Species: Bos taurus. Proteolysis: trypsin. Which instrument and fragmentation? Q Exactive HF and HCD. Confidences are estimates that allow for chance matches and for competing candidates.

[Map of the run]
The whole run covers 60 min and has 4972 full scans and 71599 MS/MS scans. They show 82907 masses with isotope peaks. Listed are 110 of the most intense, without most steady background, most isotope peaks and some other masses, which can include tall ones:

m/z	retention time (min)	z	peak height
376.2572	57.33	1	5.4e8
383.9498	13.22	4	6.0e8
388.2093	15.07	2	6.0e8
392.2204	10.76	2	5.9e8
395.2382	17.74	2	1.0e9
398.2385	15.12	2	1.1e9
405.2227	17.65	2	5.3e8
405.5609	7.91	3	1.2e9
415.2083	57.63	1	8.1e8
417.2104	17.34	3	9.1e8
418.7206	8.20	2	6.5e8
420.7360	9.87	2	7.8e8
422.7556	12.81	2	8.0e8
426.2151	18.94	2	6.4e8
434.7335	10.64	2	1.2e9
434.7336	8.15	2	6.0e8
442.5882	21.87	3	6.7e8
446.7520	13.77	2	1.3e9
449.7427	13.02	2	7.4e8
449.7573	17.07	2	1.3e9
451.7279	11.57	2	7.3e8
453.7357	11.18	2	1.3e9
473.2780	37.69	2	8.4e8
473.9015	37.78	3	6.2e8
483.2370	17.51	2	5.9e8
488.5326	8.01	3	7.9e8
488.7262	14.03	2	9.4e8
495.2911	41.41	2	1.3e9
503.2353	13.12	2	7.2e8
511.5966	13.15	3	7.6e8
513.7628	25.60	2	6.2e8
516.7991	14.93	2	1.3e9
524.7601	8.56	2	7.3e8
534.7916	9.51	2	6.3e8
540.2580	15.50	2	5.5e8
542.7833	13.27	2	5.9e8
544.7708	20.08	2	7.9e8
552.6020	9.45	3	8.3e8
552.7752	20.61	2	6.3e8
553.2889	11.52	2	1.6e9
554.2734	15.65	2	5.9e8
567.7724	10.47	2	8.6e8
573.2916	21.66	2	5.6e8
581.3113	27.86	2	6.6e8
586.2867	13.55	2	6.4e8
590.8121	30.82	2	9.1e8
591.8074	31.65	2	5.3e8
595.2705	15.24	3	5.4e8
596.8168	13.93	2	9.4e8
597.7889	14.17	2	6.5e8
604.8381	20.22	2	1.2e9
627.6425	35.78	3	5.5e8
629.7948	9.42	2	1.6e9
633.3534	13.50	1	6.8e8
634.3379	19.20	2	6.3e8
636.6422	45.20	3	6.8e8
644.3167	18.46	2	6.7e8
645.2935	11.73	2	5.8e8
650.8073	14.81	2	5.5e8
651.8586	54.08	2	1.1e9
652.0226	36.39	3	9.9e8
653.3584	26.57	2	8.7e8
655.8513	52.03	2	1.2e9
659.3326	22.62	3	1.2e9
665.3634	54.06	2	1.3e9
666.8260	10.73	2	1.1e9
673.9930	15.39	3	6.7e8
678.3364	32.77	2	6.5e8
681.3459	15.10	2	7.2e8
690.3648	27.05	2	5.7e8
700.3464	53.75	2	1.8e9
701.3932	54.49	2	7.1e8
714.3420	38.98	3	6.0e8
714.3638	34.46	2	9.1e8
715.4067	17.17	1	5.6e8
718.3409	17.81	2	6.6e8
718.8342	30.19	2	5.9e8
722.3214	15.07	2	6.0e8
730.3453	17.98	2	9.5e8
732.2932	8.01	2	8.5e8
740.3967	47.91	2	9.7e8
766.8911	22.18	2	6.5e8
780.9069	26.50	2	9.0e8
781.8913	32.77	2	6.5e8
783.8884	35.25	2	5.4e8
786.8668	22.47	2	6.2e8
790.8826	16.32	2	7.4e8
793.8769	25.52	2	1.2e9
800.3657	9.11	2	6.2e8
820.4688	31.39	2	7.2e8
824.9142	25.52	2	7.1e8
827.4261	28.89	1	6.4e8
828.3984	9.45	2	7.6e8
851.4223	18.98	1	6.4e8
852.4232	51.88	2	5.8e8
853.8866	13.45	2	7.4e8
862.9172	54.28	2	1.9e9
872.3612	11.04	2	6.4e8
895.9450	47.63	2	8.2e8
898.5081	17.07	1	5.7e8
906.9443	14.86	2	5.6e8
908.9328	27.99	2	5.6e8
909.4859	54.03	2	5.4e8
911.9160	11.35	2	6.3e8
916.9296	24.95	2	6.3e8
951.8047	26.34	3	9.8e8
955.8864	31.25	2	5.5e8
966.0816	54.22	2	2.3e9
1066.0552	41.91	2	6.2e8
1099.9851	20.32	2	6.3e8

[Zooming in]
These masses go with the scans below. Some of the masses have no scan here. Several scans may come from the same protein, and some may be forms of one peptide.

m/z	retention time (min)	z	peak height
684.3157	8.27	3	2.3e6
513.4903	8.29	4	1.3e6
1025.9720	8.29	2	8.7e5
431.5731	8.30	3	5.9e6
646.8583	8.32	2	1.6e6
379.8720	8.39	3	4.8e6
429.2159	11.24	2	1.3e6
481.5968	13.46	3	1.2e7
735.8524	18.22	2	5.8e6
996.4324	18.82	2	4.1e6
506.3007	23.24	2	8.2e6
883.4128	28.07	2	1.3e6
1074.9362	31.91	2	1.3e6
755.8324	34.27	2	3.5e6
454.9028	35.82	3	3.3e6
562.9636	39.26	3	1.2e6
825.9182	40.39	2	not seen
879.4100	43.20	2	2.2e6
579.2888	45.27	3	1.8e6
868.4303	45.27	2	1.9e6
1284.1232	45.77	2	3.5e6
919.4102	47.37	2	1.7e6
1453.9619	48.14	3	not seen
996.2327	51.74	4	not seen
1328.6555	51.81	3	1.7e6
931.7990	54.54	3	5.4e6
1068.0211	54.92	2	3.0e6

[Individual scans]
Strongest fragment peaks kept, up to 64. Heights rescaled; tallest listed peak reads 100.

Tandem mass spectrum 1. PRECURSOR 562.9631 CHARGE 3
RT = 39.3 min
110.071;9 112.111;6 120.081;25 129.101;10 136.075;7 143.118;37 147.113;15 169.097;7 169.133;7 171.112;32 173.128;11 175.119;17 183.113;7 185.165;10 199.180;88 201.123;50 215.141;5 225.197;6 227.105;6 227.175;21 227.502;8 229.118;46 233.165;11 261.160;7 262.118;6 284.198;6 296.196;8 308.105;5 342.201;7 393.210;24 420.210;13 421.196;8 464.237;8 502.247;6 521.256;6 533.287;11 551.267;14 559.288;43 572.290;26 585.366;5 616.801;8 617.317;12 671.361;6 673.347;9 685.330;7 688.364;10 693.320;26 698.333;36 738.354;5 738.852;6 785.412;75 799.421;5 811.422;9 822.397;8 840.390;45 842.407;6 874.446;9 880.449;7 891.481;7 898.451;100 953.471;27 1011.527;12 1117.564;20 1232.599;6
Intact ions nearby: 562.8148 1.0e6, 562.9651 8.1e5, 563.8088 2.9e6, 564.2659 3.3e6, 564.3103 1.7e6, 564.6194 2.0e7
Plausible peptides:
1. IDILDPEELKSESAK (0.99)
Protein: Polysaccharide biosynthesis domain containing 1 (PBDC1, F1MV85)
Annotated peaks:
147.113,y1 +K
521.256,y5
891.481,y8 +ELK
1117.564,y10 +PE
559.288,y10 2+
1232.599,y11 +D
616.801,y11 2+
673.347,y12 2+ +L
229.118,b2 +ID
342.201,b3 +I
129.101,y1-H2O
874.446,y8-NH3
502.247,y9-NH3 2+
201.123,a2
Further peaks fit a co-eluting peptide: AVIFC(+57.02)LSADK, charge 2, m/z 562.29; its peaks: b2 171.112, b3 284.198, y4 420.210, y6 693.320, y7 840.390, y8 953.471

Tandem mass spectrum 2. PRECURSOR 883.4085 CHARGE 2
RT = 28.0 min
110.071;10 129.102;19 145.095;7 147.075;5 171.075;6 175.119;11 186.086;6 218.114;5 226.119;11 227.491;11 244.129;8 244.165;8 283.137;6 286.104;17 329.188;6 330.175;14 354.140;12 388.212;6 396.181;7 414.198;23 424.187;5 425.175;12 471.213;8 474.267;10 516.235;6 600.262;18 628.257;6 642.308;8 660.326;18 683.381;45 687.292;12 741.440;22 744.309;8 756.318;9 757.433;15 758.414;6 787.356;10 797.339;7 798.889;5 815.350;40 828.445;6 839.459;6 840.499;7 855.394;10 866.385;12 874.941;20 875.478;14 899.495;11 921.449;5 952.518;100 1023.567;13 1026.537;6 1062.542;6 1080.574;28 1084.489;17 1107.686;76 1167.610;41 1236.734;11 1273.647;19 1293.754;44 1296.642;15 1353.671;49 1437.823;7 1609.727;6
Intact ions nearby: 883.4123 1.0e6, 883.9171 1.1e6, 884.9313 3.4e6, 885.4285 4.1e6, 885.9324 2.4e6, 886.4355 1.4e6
Plausible peptides:
1. TSC(+57.02)GSPNYAAPEVISGR (0.90)
Protein: 5'-AMP-activated protein kinase catalytic subunit alpha-1 (PRKAA1, A0AAA9T3X0)
Annotated peaks:
175.119,y1 +R
757.433,y7
828.445,y8 +A
899.495,y9 +A
1062.542,y10 +Y
1273.647,y12 +PN
171.075,b2-H2O

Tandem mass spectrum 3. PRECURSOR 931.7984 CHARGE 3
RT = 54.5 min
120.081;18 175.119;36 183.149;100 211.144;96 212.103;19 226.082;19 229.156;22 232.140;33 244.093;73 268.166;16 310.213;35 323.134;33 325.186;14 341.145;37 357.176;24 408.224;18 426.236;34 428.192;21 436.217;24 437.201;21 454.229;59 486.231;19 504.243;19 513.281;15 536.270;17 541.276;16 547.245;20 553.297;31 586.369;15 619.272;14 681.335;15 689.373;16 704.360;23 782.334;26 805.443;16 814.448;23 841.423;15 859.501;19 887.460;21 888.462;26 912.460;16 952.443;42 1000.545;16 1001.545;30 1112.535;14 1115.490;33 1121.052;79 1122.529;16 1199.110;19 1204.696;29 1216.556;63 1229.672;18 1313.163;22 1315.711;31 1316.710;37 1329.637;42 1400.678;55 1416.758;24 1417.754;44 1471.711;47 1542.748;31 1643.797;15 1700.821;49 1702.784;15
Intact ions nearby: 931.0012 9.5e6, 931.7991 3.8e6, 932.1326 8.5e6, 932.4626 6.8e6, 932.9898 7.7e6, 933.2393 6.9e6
Plausible peptides:
1. ENPLVPIGC(+57.02)LGTAAALTYGLYC(+57.02)FHR (0.99)
Protein: HIG1 domain family, member 2A (HIGD2A, Q05AT5)
Annotated peaks:
175.119,y1 +R
619.272,y4 +C(+57.02)FH
782.334,y5 +Y
952.443,y7 +GL
1216.556,y9 +TY
1329.637,y10 +L
1400.678,y11 +A
1471.711,y12 +A
1542.748,y13 +A
1643.797,y14 +T
1700.821,y15 +G
1121.052,y20 2+
244.093,b2 +EN
341.145,b3 +P
454.229,b4 +L
553.297,b5 +V
1112.535,y20-NH3 2+
226.082,b2-H2O
323.134,b3-H2O
436.217,b4-H2O
437.201,b4-NH3
536.270,b5-NH3
426.236,a4
183.149,int(PL-CO)
211.144,int(PL)
212.103,int(NP)
268.166,int(PIG)
310.213,int(PLV)
325.186,int(NPL)
428.192,int(PIGC(+57.02))
541.276,int(PIGC(+57.02)L)
120.081,imm(F)

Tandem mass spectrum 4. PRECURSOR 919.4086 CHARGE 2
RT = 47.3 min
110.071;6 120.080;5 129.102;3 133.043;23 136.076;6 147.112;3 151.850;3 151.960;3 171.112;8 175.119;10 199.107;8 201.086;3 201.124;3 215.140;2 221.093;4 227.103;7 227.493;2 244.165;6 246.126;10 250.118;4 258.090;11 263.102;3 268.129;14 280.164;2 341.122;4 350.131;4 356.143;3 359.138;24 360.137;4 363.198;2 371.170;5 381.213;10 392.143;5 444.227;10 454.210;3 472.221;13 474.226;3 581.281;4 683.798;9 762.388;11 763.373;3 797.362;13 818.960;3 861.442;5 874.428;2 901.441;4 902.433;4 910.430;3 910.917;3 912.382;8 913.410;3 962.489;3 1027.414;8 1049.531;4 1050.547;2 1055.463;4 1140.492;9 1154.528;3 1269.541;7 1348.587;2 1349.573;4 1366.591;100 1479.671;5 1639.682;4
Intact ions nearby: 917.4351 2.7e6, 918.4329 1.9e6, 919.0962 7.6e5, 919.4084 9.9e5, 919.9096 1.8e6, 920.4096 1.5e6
Plausible peptides:
1. TPC(+57.02)IPEIDDSEFC(+57.02)VR (0.99)
Protein: Proteasome assembly chaperone 2 (PSMG2, Q2NL24)
Annotated peaks:
175.119,y1 +R
581.281,y4 +FC(+57.02)V
797.362,y6 +SE
912.382,y7 +D
1027.414,y8 +D
1140.492,y9 +I
1269.541,y10 +E
1366.591,y11 +P
683.798,y11 2+
1479.671,y12 +I
1639.682,y13 +C(+57.02)
199.107,b2 +TP
359.138,b3 +C(+57.02)
472.221,b4 +I
1348.587,y11-H2O
1349.573,y11-NH3
341.122,b3-H2O
454.210,b4-H2O
171.112,a2
444.227,a4
227.103,int(PE)
258.090,int(PC(+57.02))
371.170,int(PC(+57.02)I)
120.080,imm(F)
133.043,imm(C(cam))

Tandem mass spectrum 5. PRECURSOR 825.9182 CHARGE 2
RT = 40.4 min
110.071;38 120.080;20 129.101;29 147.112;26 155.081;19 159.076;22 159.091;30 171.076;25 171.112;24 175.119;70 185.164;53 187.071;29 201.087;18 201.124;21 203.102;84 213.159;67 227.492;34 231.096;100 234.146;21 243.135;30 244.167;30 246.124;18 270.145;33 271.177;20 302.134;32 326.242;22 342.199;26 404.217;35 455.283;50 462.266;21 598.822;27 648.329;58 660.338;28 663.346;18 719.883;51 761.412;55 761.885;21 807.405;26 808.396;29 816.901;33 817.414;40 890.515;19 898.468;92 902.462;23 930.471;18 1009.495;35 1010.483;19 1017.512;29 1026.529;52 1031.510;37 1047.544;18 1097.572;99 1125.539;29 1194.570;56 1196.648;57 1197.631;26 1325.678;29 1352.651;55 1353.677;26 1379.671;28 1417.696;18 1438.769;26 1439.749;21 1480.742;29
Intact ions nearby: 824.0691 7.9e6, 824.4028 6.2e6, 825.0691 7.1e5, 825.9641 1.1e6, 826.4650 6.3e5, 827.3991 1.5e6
Plausible peptides:
1. GAGIGGLGITVEGPSESK plus a sodium ion in place of a proton (+21.982 Da), site not determined (0.40)
2. other (0.60)
Protein: Filamin B (FLNB, E1BKX7), if the peptide is right
Annotated peaks:
147.112,y1 +K
234.146,y2 +S
1125.539,y11
648.329,y13 2+ +GL
1352.651,y14 +G
761.885,y16 2+ +GI
1047.544,b12
1417.696,b16
129.101,y1-H2O
816.901,prec-H2O 2+
817.414,prec-NH3 2+

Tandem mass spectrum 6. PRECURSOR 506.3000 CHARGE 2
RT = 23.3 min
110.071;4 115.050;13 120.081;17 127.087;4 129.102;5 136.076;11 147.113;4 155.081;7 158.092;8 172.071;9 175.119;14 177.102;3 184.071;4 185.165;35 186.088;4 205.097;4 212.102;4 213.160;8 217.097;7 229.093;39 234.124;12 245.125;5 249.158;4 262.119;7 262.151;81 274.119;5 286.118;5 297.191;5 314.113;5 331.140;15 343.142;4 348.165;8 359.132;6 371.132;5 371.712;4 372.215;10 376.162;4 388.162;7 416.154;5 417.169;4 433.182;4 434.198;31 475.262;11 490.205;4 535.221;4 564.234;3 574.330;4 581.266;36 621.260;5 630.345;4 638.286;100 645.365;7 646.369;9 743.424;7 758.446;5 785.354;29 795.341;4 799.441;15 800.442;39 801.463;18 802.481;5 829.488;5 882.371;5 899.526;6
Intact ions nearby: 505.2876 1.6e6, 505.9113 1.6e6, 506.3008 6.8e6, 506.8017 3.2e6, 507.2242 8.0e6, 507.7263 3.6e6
Plausible peptides:
1. IVGPGLGSGVR (0.90)
Protein: Filamin B (FLNB, E1BKX7)
Annotated peaks:
175.119,y1 +R
475.262,y5
645.365,y7 +GL
371.712,y8 2+ +P
799.441,y9 +G
213.160,b2 +IV
158.092,y1-NH3
185.165,a2
Further peaks fit a co-eluting peptide: GGNFGFGDSR, charge 2, m/z 507.22; its peaks: b2 115.050, b3 229.093, y2 262.151, b4 376.162, b5 433.182, y4 434.198, y5 581.266, y6 638.286, y7 785.354

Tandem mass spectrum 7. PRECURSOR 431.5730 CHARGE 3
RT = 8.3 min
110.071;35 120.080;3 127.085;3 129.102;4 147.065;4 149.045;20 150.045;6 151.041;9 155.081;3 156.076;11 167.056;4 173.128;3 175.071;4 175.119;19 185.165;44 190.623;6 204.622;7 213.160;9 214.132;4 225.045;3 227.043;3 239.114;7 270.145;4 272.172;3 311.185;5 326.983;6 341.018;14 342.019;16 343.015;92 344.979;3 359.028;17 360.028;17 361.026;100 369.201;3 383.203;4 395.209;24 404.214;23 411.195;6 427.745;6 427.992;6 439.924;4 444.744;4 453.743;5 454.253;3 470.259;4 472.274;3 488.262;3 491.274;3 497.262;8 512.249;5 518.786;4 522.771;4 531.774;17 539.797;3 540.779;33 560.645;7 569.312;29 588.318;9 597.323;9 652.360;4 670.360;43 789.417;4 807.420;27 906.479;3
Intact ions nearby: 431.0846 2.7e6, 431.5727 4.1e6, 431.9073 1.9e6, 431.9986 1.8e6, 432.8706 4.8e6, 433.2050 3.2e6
Plausible peptides:
1. VLSSVHTHSAVR (0.99)
Protein: Aminoacyl tRNA synthase complex-interacting multifunctional protein 2 (AIMP2, Q0II26)
Annotated peaks:
175.119,y1 +R
569.312,y5
670.360,y6 +T
807.420,y7 +H
404.214,y7 2+
906.479,y8 +V
453.743,y8 2+
497.262,y9 2+ +S
540.779,y10 2+ +S
597.323,y11 2+ +L
213.160,b2 +VL
652.360,y6-H2O
789.417,y7-H2O
395.209,y7-H2O 2+
444.744,y8-H2O 2+
488.262,y9-H2O 2+
531.774,y10-H2O 2+
588.318,y11-H2O 2+
185.165,a2
175.071,int(SS)
239.114,int(HT)
411.195,int(SSVH)
110.071,imm(H)

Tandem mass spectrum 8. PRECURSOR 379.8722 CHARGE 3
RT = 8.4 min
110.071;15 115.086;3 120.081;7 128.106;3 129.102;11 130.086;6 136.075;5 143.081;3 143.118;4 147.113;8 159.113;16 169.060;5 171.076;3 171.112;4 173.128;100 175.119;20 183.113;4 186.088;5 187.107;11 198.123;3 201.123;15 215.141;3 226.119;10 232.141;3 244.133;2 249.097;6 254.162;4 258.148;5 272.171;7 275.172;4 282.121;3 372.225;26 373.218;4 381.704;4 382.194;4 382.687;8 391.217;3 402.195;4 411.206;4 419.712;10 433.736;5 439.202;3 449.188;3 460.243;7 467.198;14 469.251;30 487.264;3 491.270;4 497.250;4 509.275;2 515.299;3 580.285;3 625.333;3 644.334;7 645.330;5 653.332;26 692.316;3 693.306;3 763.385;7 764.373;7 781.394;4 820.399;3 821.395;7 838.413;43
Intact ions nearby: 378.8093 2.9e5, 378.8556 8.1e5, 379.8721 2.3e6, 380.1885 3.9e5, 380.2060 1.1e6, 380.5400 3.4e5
Plausible peptides:
1. VSIGQGSHPQK (0.99)
Protein: Filamin B (FLNB, E1BKX7)
Annotated peaks:
147.113,y1 +K
275.172,y2 +Q
372.225,y3 +P
509.275,y4 +H
653.332,y6 +GS
781.394,y7 +Q
838.413,y8 +G
419.712,y8 2+
187.107,b2 +VS
129.102,y1-H2O
130.086,y1-NH3
258.148,y2-NH3
491.270,y4-H2O
763.385,y7-H2O
764.373,y7-NH3
382.194,y7-H2O 2+
382.687,y7-NH3 2+
820.399,y8-H2O
821.395,y8-NH3
411.206,y8-NH3 2+
159.113,a2
282.121,int(GSH)
110.071,imm(H)

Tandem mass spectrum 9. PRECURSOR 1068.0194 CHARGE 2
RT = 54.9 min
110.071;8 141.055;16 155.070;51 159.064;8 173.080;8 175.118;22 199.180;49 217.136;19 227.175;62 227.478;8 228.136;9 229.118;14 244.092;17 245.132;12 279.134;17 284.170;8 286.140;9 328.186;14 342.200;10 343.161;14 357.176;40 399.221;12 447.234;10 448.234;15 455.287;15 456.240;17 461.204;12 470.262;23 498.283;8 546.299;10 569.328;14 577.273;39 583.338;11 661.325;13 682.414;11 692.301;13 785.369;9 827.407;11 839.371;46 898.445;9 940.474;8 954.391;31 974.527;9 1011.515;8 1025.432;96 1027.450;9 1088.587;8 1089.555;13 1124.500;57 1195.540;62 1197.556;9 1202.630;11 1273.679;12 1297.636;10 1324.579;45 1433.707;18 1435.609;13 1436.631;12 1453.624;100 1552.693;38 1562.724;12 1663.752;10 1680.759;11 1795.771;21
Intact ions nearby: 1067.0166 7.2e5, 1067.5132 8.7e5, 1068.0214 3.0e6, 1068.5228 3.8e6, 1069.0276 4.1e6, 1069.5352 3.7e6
Plausible peptides:
1. ILLDQVEEAVADFDEC(+57.02)IR (0.99)
Protein: Mitochondrial import receptor subunit TOM70 (TOMM70, Q08E34)
Annotated peaks:
175.118,y1 +R
448.234,y3 +C(+57.02)I
577.273,y4 +E
692.301,y5 +D
839.371,y6 +F
954.391,y7 +D
1025.432,y8 +A
1124.500,y9 +V
1195.540,y10 +A
1324.579,y11 +E
1453.624,y12 +E
1552.693,y13 +V
1680.759,y14 +Q
1795.771,y15 +D
227.175,b2 +IL
455.287,b4 +LD
583.338,b5 +Q
682.414,b6 +V
1435.609,y12-H2O
199.180,a2
229.118,int(LD)
244.092,int(DQ)
286.140,int(VAD)
342.200,int(LLD)
343.161,int(DQV)
357.176,int(LDQ)
456.240,int(LDQV)
470.262,int(LLDQ)
Further peaks fit a co-eluting peptide: MLTDLEC(+57.02)AINSLIDVYHK, charge 2, m/z 1068.03; its peaks: b2 245.132, y2 284.170, y3 447.234, b4 461.204, y4 546.299, y5 661.325, y8 974.527

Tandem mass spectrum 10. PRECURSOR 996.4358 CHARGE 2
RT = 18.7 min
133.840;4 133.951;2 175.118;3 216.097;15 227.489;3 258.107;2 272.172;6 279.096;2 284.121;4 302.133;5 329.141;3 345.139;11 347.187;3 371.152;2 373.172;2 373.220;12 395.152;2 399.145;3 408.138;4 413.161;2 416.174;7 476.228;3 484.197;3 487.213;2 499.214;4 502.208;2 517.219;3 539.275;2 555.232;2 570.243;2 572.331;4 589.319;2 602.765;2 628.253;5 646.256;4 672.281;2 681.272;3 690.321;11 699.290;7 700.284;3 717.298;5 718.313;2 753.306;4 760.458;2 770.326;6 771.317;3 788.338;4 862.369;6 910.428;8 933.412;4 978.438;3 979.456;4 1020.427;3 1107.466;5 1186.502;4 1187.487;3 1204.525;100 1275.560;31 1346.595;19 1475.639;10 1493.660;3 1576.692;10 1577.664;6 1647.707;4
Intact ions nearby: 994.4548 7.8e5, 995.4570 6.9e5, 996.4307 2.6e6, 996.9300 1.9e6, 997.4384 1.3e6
Plausible peptides:
1. SQEATEAAPSSAGDMADTPR (0.99)
Protein: Septin 9 (SEPTIN9, A0A3Q1MB56)
Annotated peaks:
175.118,y1 +R
272.172,y2 +P
373.220,y3 +T
690.321,y6 +MAD
862.369,y8 +GD
933.412,y9 +A
1020.427,y10 +S
1107.466,y11 +S
1204.525,y12 +P
602.765,y12 2+
1275.560,y13 +A
1346.595,y14 +A
1475.639,y15 +E
1576.692,y16 +T
1647.707,y17 +A
216.097,b2 +SQ
345.139,b3 +E
416.174,b4 +A
517.219,b5 +T
646.256,b6 +E
717.298,b7 +A
788.338,b8 +A
502.208,y10-NH3 2+
1186.502,y12-H2O
1187.487,y12-NH3
399.145,b4-NH3
499.214,b5-H2O
628.253,b6-H2O
699.290,b7-H2O
700.284,b7-NH3
770.326,b8-H2O
771.317,b8-NH3
258.107,int(QE)
284.121,int(EAT-H2O)
302.133,int(EAT)
373.172,int(ATEA)

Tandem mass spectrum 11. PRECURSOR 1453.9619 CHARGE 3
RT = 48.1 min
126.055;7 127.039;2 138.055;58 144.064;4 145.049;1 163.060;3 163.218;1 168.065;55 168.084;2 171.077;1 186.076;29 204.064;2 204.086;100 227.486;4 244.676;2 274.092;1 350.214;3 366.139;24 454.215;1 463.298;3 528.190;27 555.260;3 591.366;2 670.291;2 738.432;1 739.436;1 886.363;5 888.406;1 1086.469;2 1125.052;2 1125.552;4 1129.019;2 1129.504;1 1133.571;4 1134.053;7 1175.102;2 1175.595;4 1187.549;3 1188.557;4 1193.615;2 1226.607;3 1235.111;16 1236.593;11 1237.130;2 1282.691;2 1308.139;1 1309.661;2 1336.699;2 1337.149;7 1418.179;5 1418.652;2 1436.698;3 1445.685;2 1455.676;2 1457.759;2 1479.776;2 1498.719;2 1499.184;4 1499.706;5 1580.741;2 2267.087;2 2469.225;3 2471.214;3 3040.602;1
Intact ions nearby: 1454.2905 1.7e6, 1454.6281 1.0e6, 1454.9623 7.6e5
Plausible peptides:
1. VIHLQFNN(+2092.75)ITSITDDTFC(+57.02)K isolated at M+1 (0.90)
Protein: Mimecan (OGN, P19879)
Annotated peaks:
454.215,y3 +FC(+57.02)K
555.260,y4 +T
670.291,y5 +D
886.363,y7 +TD
1086.469,y9 +SI
350.214,b3 +VIH
463.298,b4 +L
591.366,b5 +Q
738.432,b6 +F
138.055,oxonium HexNAc fragment
144.064,oxonium HexNAc fragment
168.065,oxonium HexNAc-2H2O
186.076,oxonium HexNAc-H2O
204.086,oxonium HexNAc
366.139,oxonium HexHexNAc
528.190,oxonium Hex2HexNAc
1133.571,Y0 2+
1235.111,Y1 2+
1308.139,Y1+Fuc 2+
1498.719,Y4 2+
2469.225,Y1
739.436,b6 iso1

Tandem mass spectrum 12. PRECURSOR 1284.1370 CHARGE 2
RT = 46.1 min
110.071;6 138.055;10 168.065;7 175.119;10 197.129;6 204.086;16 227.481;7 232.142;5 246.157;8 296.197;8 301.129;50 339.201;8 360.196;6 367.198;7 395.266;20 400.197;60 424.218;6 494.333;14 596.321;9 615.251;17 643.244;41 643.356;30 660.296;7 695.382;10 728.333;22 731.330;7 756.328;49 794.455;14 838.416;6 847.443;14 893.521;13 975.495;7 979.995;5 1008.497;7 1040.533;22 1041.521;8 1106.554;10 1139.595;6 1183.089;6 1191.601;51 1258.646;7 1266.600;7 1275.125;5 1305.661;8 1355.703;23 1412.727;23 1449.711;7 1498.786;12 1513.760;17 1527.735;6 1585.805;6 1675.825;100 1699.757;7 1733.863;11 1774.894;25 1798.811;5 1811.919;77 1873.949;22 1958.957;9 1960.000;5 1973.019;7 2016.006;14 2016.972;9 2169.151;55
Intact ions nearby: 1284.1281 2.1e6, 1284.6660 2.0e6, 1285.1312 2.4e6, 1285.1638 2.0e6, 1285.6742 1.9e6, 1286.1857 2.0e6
Plausible peptides:
1. FNDEHIPESPYVVPVIAPSDDAR (0.90)
Protein: Filamin B (FLNB, E1BKX7)
Annotated peaks:
175.119,y1 +R
246.157,y2 +A
660.296,y6
731.330,y7 +A
1040.533,y10 +PVI
1139.595,y11 +V
1498.786,y14 +PYV
1585.805,y15 +S
1811.919,y17 +PE
643.244,b5
756.328,b6 +I
615.251,a5
728.333,a6
1275.125,prec-H2O 2+
296.197,int(VVP)
395.266,int(VVPV)
110.071,imm(H)

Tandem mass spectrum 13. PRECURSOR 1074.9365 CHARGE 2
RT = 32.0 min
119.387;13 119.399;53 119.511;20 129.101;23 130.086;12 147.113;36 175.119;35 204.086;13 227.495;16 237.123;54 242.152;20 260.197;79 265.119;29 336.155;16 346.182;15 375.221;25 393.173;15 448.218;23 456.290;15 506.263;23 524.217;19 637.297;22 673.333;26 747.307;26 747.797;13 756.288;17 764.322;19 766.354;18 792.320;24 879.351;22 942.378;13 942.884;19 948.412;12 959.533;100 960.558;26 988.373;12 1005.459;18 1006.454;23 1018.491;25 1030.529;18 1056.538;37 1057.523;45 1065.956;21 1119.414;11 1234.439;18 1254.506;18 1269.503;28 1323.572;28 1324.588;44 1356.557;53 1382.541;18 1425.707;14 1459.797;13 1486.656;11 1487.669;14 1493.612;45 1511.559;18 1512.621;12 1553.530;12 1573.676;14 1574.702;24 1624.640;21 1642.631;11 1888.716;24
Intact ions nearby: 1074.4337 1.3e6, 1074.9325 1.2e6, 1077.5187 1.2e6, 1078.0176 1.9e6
Plausible peptides:
1. TYAGMMHSSC(+57.02)QQEMMDIK isolated at M+1 (0.99)
Protein: Acyl-protein thioesterase 1 (LYPLA1, Q3MHR0)
Annotated peaks:
147.113,y1 +K
260.197,y2 +I
375.221,y3 +D
506.263,y4 +M
637.297,y5 +M
766.354,y6 +E
1269.503,y10
1356.557,y11 +S
1493.612,y12 +H
747.307,y12 2+
1624.640,y13 +M
942.378,y16 2+ +AGM
265.119,b2 +TY
336.155,b3 +A
393.173,b4 +G
524.217,b5 +M
792.320,b7 +MH
879.351,b8 +S
1382.541,b12
1511.559,b13 +E
756.288,b13 2+
1642.631,b14 +M
1888.716,b16 +MD
129.101,y1-H2O
130.086,y1-NH3
237.123,a2
764.322,a7
942.884,y16 2+ iso1

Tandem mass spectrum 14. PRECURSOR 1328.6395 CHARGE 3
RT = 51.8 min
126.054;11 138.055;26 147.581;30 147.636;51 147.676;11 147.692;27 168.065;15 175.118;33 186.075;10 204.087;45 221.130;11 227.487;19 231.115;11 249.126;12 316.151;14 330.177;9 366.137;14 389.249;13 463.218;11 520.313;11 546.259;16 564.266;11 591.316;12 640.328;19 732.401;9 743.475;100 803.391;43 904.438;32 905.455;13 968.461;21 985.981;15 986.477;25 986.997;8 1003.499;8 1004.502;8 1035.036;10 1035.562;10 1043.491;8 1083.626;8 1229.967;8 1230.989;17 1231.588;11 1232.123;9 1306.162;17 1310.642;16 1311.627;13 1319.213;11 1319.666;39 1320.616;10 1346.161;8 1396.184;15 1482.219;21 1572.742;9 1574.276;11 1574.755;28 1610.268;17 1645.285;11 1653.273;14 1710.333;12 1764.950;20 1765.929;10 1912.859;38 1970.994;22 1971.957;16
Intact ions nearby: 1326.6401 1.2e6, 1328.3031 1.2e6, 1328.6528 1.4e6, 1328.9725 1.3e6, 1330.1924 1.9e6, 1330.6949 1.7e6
Plausible peptides:
1. FTVDTISAGQGDVMVFVEDPEGNKEEALVTPDSDKNK isolated at M+2 (0.55)
2. FTVDTISAGQGDVMVFVEDPEGN(+0.98)KEEALVTPDSDKNK isolated at M+1 (0.30)
The extra dalton could be deamidation or an isotope peak.
Protein: Filamin B (FLNB, E1BKX7)
Annotated peaks (first sequence):
389.249,y3 +KNK
591.316,y5 +SD
803.391,y7 +PD
904.438,y8 +T
1003.499,y9 +V
1970.994,y18
985.981,y18 2+
1043.491,y19 2+ +D
1346.161,y24 2+
1653.273,y31 2+
249.126,b2 +FT
463.218,b4 +VD
564.266,b5 +T
986.477,y9-NH3
231.115,b2-H2O
330.177,b3-H2O
546.259,b5-H2O
221.130,a2
316.151,int(TVD)
1004.502,y9 iso1

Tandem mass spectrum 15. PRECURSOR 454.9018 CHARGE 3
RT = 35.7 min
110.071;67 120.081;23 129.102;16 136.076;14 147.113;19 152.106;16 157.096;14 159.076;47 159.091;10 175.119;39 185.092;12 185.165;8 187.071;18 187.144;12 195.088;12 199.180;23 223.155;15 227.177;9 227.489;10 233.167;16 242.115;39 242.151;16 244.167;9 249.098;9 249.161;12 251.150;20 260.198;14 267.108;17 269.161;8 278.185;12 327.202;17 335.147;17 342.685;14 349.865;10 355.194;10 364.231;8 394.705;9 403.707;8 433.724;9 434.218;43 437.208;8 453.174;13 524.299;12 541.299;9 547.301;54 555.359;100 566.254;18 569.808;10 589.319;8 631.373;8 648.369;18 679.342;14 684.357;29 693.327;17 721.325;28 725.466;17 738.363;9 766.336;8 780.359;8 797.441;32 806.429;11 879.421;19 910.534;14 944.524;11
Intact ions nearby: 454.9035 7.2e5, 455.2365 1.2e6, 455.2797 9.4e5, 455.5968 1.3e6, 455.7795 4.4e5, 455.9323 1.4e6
Plausible peptides:
1. DAEHLLHLVC(+57.02)R (0.99)
Protein: Gamma-interferon-inducible lysosomal thiol reductase (IFI30, A6QPN6)
Annotated peaks:
175.119,y1 +R
335.147,y2 +C(+57.02)
434.218,y3 +V
547.301,y4 +L
684.357,y5 +H
342.685,y5 2+
797.441,y6 +L
910.534,y7 +L
524.299,y8 2+ +H
349.865,y8 3+
187.071,b2 +DA
453.174,b4 +EH
566.254,b5 +L
679.342,b6 +L
159.076,a2
364.231,int(HLL)
110.071,imm(H)

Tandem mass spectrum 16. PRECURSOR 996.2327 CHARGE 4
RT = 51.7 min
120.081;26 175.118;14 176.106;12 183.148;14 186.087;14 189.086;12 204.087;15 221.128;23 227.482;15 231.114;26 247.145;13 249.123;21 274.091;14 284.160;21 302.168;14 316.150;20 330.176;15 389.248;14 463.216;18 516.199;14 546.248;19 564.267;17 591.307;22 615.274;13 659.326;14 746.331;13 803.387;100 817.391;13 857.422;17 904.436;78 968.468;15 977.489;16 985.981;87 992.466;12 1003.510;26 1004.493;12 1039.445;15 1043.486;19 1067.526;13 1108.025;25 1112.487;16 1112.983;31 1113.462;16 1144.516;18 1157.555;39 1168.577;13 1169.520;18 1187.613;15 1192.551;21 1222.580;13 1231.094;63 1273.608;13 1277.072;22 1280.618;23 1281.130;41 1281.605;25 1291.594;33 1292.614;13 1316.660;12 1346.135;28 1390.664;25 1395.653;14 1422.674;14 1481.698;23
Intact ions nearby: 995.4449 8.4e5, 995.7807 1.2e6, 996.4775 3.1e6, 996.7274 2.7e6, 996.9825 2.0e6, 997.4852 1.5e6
Plausible peptides:
1. FTVDTISAGQGDVMVFVEDPEGNKEEALVTPDSDKNK (0.99)
Protein: Filamin B (FLNB, E1BKX7)
Annotated peaks:
389.248,y3 +KNK
591.307,y5 +SD
803.387,y7 +PD
904.436,y8 +T
1003.510,y9 +V
1187.613,y11 +AL
1316.660,y12 +E
985.981,y18 2+
1043.486,y19 2+ +D
1108.025,y20 2+ +E
1157.555,y21 2+ +V
1231.094,y22 2+ +F
1280.618,y23 2+ +V
1346.135,y24 2+ +M
1395.653,y25 2+ +V
1481.698,y27 2+ +GD
249.123,b2 +FT
463.216,b4 +VD
564.267,b5 +T
1192.551,b12
1291.594,b13 +V
1422.674,b14 +M
977.489,y18-NH3 2+
1222.580,y22-NH3 2+
231.114,b2-H2O
330.176,b3-H2O
546.248,b5-H2O
1273.608,b13-H2O
221.128,a2
186.087,int(GQ)
247.145,int(VF)
284.160,int(TIS-H2O)
302.168,int(TIS)
316.150,int(TVD)
120.081,imm(F)
1281.130,y23 2+ iso1

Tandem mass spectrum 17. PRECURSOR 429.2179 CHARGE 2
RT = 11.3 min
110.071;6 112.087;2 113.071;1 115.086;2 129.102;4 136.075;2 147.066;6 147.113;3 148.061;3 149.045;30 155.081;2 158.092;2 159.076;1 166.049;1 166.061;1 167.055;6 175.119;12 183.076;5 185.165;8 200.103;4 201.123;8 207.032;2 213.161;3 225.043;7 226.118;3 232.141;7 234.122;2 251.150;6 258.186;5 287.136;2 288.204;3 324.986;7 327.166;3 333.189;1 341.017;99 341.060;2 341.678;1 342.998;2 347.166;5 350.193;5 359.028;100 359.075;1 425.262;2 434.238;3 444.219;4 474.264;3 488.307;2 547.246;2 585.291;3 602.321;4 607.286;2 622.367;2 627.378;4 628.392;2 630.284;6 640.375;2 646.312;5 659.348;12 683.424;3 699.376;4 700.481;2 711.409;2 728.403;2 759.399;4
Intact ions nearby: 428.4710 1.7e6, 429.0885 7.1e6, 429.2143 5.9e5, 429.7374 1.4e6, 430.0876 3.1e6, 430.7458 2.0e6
Plausible peptides:
1. HIYPGDR (0.90)
Protein: Histone deacetylase 11 (HDAC11, A0ABI0P5M9)
Annotated peaks:
175.119,y1 +R
347.166,y3 +GD
444.219,y4 +P
607.286,y5 +Y
251.150,b2 +HI
158.092,y1-NH3
110.071,imm(H)
112.087,imm(R-NH3)
136.075,imm(Y)

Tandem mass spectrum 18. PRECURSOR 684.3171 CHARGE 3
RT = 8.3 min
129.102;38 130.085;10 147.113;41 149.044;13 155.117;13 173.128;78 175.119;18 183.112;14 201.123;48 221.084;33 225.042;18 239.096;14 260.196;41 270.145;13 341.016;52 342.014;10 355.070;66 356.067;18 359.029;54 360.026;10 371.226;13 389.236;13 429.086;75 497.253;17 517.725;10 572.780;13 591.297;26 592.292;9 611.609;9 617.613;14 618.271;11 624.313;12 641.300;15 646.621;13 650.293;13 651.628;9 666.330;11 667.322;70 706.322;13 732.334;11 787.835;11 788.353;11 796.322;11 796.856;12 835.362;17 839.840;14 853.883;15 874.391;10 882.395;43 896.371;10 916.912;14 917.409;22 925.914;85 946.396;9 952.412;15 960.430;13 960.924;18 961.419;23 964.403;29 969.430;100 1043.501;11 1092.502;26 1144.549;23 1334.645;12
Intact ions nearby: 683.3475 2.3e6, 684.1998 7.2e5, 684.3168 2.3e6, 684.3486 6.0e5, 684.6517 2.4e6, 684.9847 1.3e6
Plausible peptides:
1. LSSGNEENKKEEDSDEIK (0.99)
Protein: Cysteine and histidine-rich domain-containing protein 1 (CHORDC1, Q29RL2)
Annotated peaks:
147.113,y1 +K
260.196,y2 +I
389.236,y3 +E
591.297,y5 +SD
706.322,y6 +D
835.362,y7 +E
964.403,y8 +E
1092.502,y9 +K
1334.645,y11 +NK
732.334,y12 2+ +E
796.856,y13 2+ +E
853.883,y14 2+ +N
882.395,y15 2+ +G
925.914,y16 2+ +S
617.613,y16 3+
969.430,y17 2+ +S
646.621,y17 3+
201.123,b2 +LS
896.371,b16 2+
129.102,y1-H2O
130.085,y1-NH3
371.226,y3-H2O
946.396,y8-H2O
788.353,y13-NH3 2+
916.912,y16-H2O 2+
917.409,y16-NH3 2+
960.430,y17-H2O 2+
960.924,y17-NH3 2+
183.112,b2-H2O
270.145,b3-H2O
173.128,a2
961.419,y17-NH3 2+ iso1

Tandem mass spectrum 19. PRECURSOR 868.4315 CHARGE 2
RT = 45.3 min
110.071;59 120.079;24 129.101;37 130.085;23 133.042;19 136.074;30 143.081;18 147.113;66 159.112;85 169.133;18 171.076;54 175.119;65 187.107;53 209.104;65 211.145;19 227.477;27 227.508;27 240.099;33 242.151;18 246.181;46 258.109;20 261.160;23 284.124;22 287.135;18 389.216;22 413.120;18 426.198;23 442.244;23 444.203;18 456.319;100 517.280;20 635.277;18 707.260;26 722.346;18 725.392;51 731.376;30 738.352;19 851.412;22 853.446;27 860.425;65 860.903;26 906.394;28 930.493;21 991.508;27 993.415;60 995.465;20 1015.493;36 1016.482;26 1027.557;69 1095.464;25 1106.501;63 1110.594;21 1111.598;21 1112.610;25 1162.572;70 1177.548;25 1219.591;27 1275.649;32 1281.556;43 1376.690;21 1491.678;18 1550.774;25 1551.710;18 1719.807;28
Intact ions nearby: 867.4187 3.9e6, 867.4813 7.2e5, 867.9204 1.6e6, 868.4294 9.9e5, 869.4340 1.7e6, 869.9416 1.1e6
Plausible peptides:
1. LFQQILSGVDYC(+57.02)HR (0.98)
Protein: 5'-AMP-activated protein kinase catalytic subunit alpha-1 (PRKAA1, A0AAA9T3X0)
Annotated peaks:
175.119,y1 +R
635.277,y4 +YC(+57.02)H
906.394,y7 +GVD
993.415,y8 +S
1106.501,y9 +L
1219.591,y10 +I
738.352,y12 2+ +QQ
261.160,b2 +LF
389.216,b3 +Q
517.280,b4 +Q
110.071,imm(H)
120.079,imm(F)
133.042,imm(C(cam))
136.074,imm(Y)

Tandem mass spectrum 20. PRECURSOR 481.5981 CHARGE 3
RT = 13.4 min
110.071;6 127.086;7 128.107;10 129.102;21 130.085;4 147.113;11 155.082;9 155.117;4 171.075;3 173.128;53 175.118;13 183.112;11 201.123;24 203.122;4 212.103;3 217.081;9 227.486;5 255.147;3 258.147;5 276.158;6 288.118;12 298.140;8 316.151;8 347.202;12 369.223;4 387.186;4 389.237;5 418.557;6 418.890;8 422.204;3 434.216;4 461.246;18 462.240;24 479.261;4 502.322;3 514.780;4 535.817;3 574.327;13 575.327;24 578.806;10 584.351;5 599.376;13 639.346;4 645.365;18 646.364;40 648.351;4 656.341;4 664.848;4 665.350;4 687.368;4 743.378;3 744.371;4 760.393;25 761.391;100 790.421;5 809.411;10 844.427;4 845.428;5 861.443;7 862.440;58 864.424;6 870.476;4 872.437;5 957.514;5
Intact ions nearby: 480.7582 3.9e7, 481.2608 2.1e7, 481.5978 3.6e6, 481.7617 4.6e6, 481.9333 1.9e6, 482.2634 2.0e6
Plausible peptides:
1. GDSLHLHVSKPPR (0.90)
Protein: BOS complex subunit NCLN (NCLN, A0AAA9TFI9)
Annotated peaks:
175.118,y1 +R
369.223,y3 +PP
584.351,y5 +SK
535.817,y9 2+
255.147,y2-NH3
110.071,imm(H)
Further peaks fit a co-eluting peptide: VTDALNATR, charge 2, m/z 480.76; its peaks: b2 201.123, b3 316.151, y3 347.202, b4 387.186, y4 461.246, y5 574.327, y6 645.365, y7 760.393, y8 861.443

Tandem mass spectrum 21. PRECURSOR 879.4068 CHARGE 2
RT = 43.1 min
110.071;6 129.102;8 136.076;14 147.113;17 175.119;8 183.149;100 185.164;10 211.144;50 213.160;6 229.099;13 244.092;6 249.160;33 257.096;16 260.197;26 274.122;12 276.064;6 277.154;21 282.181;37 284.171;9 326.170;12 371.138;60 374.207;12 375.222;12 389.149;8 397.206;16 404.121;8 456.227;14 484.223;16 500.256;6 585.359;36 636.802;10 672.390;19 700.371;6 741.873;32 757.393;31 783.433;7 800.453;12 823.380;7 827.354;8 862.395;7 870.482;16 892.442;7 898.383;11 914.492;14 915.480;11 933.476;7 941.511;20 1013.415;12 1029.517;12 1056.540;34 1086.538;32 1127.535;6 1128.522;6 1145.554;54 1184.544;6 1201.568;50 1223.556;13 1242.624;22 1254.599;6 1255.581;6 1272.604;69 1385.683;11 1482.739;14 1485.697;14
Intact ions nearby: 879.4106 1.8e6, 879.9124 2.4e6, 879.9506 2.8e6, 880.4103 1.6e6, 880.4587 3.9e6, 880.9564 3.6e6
Plausible peptides:
1. C(+39.99)INLEPDNATTYVHK (0.75)
2. other (0.25)
Protein: Mitochondrial import receptor subunit TOM70 (TOMM70, Q08E34), if the peptide is right
Annotated peaks:
147.113,y1 +K
284.171,y2 +H
933.476,y8
1145.554,y10 +PD
257.096,b2 +C(+39.99)I
371.138,b3 +N
484.223,b4 +L
129.102,y1-H2O
1127.535,y10-H2O
1128.522,y10-NH3
229.099,a2
456.227,a4
110.071,imm(H)
136.076,imm(Y)

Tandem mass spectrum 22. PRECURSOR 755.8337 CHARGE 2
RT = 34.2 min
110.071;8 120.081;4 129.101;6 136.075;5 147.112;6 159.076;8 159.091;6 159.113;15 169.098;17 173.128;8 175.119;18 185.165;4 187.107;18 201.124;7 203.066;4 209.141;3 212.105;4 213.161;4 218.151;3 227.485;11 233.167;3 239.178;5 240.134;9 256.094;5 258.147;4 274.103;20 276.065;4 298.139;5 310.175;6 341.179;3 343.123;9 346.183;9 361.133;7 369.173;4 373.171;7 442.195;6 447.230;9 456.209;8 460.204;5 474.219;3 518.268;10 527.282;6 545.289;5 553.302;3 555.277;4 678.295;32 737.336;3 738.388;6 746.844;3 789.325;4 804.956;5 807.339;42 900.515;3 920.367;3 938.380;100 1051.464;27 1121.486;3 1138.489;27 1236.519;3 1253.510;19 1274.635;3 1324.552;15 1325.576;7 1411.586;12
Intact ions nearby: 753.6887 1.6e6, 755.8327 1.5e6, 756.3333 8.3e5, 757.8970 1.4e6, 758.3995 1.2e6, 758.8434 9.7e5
Plausible peptides:
1. VSADSIMEC(+57.02)ATGNR (0.99)
Protein: Gamma-interferon-inducible lysosomal thiol reductase (IFI30, A6QPN6)
Annotated peaks:
175.119,y1 +R
346.183,y3 +GN
447.230,y4 +T
518.268,y5 +A
678.295,y6 +C(+57.02)
807.339,y7 +E
938.380,y8 +M
1051.464,y9 +I
1138.489,y10 +S
1253.510,y11 +D
1324.552,y12 +A
1411.586,y13 +S
187.107,b2 +VS
258.147,b3 +A
373.171,b4 +D
460.204,b5 +S
789.325,y7-H2O
920.367,y8-H2O
1121.486,y10-NH3
169.098,b2-H2O
240.134,b3-H2O
442.195,b5-H2O
555.277,b6-H2O
159.113,a2
159.076,int(SA)
173.128,int(SI-CO)
201.124,int(SI)
203.066,int(DS)
256.094,int(SAD-H2O)
274.103,int(SAD)
361.133,int(SADS)

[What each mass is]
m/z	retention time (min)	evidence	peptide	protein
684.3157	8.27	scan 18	LSSGNEENKKEEDSDEIK	CHORDC1
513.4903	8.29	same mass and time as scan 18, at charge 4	LSSGNEENKKEEDSDEIK	CHORDC1
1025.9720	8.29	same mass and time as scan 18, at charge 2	LSSGNEENKKEEDSDEIK	CHORDC1
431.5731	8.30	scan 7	VLSSVHTHSAVR	AIMP2
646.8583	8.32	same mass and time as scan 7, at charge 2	VLSSVHTHSAVR	AIMP2
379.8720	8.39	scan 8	VSIGQGSHPQK	FLNB
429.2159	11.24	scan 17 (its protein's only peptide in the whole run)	HIYPGDR	HDAC11 (rests on one peptide)
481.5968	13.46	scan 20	GDSLHLHVSKPPR	NCLN
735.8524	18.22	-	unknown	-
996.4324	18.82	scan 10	SQEATEAAPSSAGDMADTPR	SEPTIN9
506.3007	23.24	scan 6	IVGPGLGSGVR	FLNB
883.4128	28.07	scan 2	TSC(+57.02)GSPNYAAPEVISGR	PRKAA1
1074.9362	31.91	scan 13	TYAGMMHSSC(+57.02)QQEMMDIK isolated at M+1	LYPLA1
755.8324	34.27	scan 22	VSADSIMEC(+57.02)ATGNR	IFI30
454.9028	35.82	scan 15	DAEHLLHLVC(+57.02)R	IFI30
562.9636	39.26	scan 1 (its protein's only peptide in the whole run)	IDILDPEELKSESAK	PBDC1 (rests on one peptide)
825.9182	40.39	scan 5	GAGIGGLGITVEGPSESK and a sodium ion in place of a proton (+21.982 Da), position not fixed by the fragments (only a guess)	FLNB, if the peptide is right
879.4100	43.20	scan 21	C(+39.99)INLEPDNATTYVHK (uncertain)	TOMM70, if the peptide is right
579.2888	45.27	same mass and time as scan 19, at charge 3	LFQQILSGVDYC(+57.02)HR	PRKAA1
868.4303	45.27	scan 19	LFQQILSGVDYC(+57.02)HR	PRKAA1
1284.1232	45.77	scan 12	FNDEHIPESPYVVPVIAPSDDAR	FLNB
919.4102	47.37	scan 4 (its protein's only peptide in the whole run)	TPC(+57.02)IPEIDDSEFC(+57.02)VR	PSMG2 (rests on one peptide)
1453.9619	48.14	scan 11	VIHLQFNN(+2092.75)ITSITDDTFC(+57.02)K isolated at M+1	OGN
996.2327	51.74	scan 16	FTVDTISAGQGDVMVFVEDPEGNKEEALVTPDSDKNK	FLNB
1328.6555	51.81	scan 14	FTVDTISAGQGDVMVFVEDPEGNKEEALVTPDSDKNK isolated at M+2 (uncertain)	FLNB
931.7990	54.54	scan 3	ENPLVPIGC(+57.02)LGTAAALTYGLYC(+57.02)FHR	HIGD2A
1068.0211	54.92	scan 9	ILLDQVEEAVADFDEC(+57.02)IR	TOMM70

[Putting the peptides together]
- Scans 2 and 19: 2 peptides of 5'-AMP-activated protein kinase catalytic subunit alpha-1 (PRKAA1, A0AAA9T3X0). These scans cover residues 145-158 and 198-214 of its 574 residues.
- Scans 6, 8, 12, 14 and 16: 4 peptides of Filamin B (FLNB, E1BKX7). These scans cover residues 277-313, 734-744, 1426-1436 and 2297-2319 of its 2633 residues. Scan 5 may belong here too.
- Scans 15 and 22: 2 peptides of Gamma-interferon-inducible lysosomal thiol reductase (IFI30, A6QPN6). These scans cover residues 164-177 and 211-221 of its 244 residues.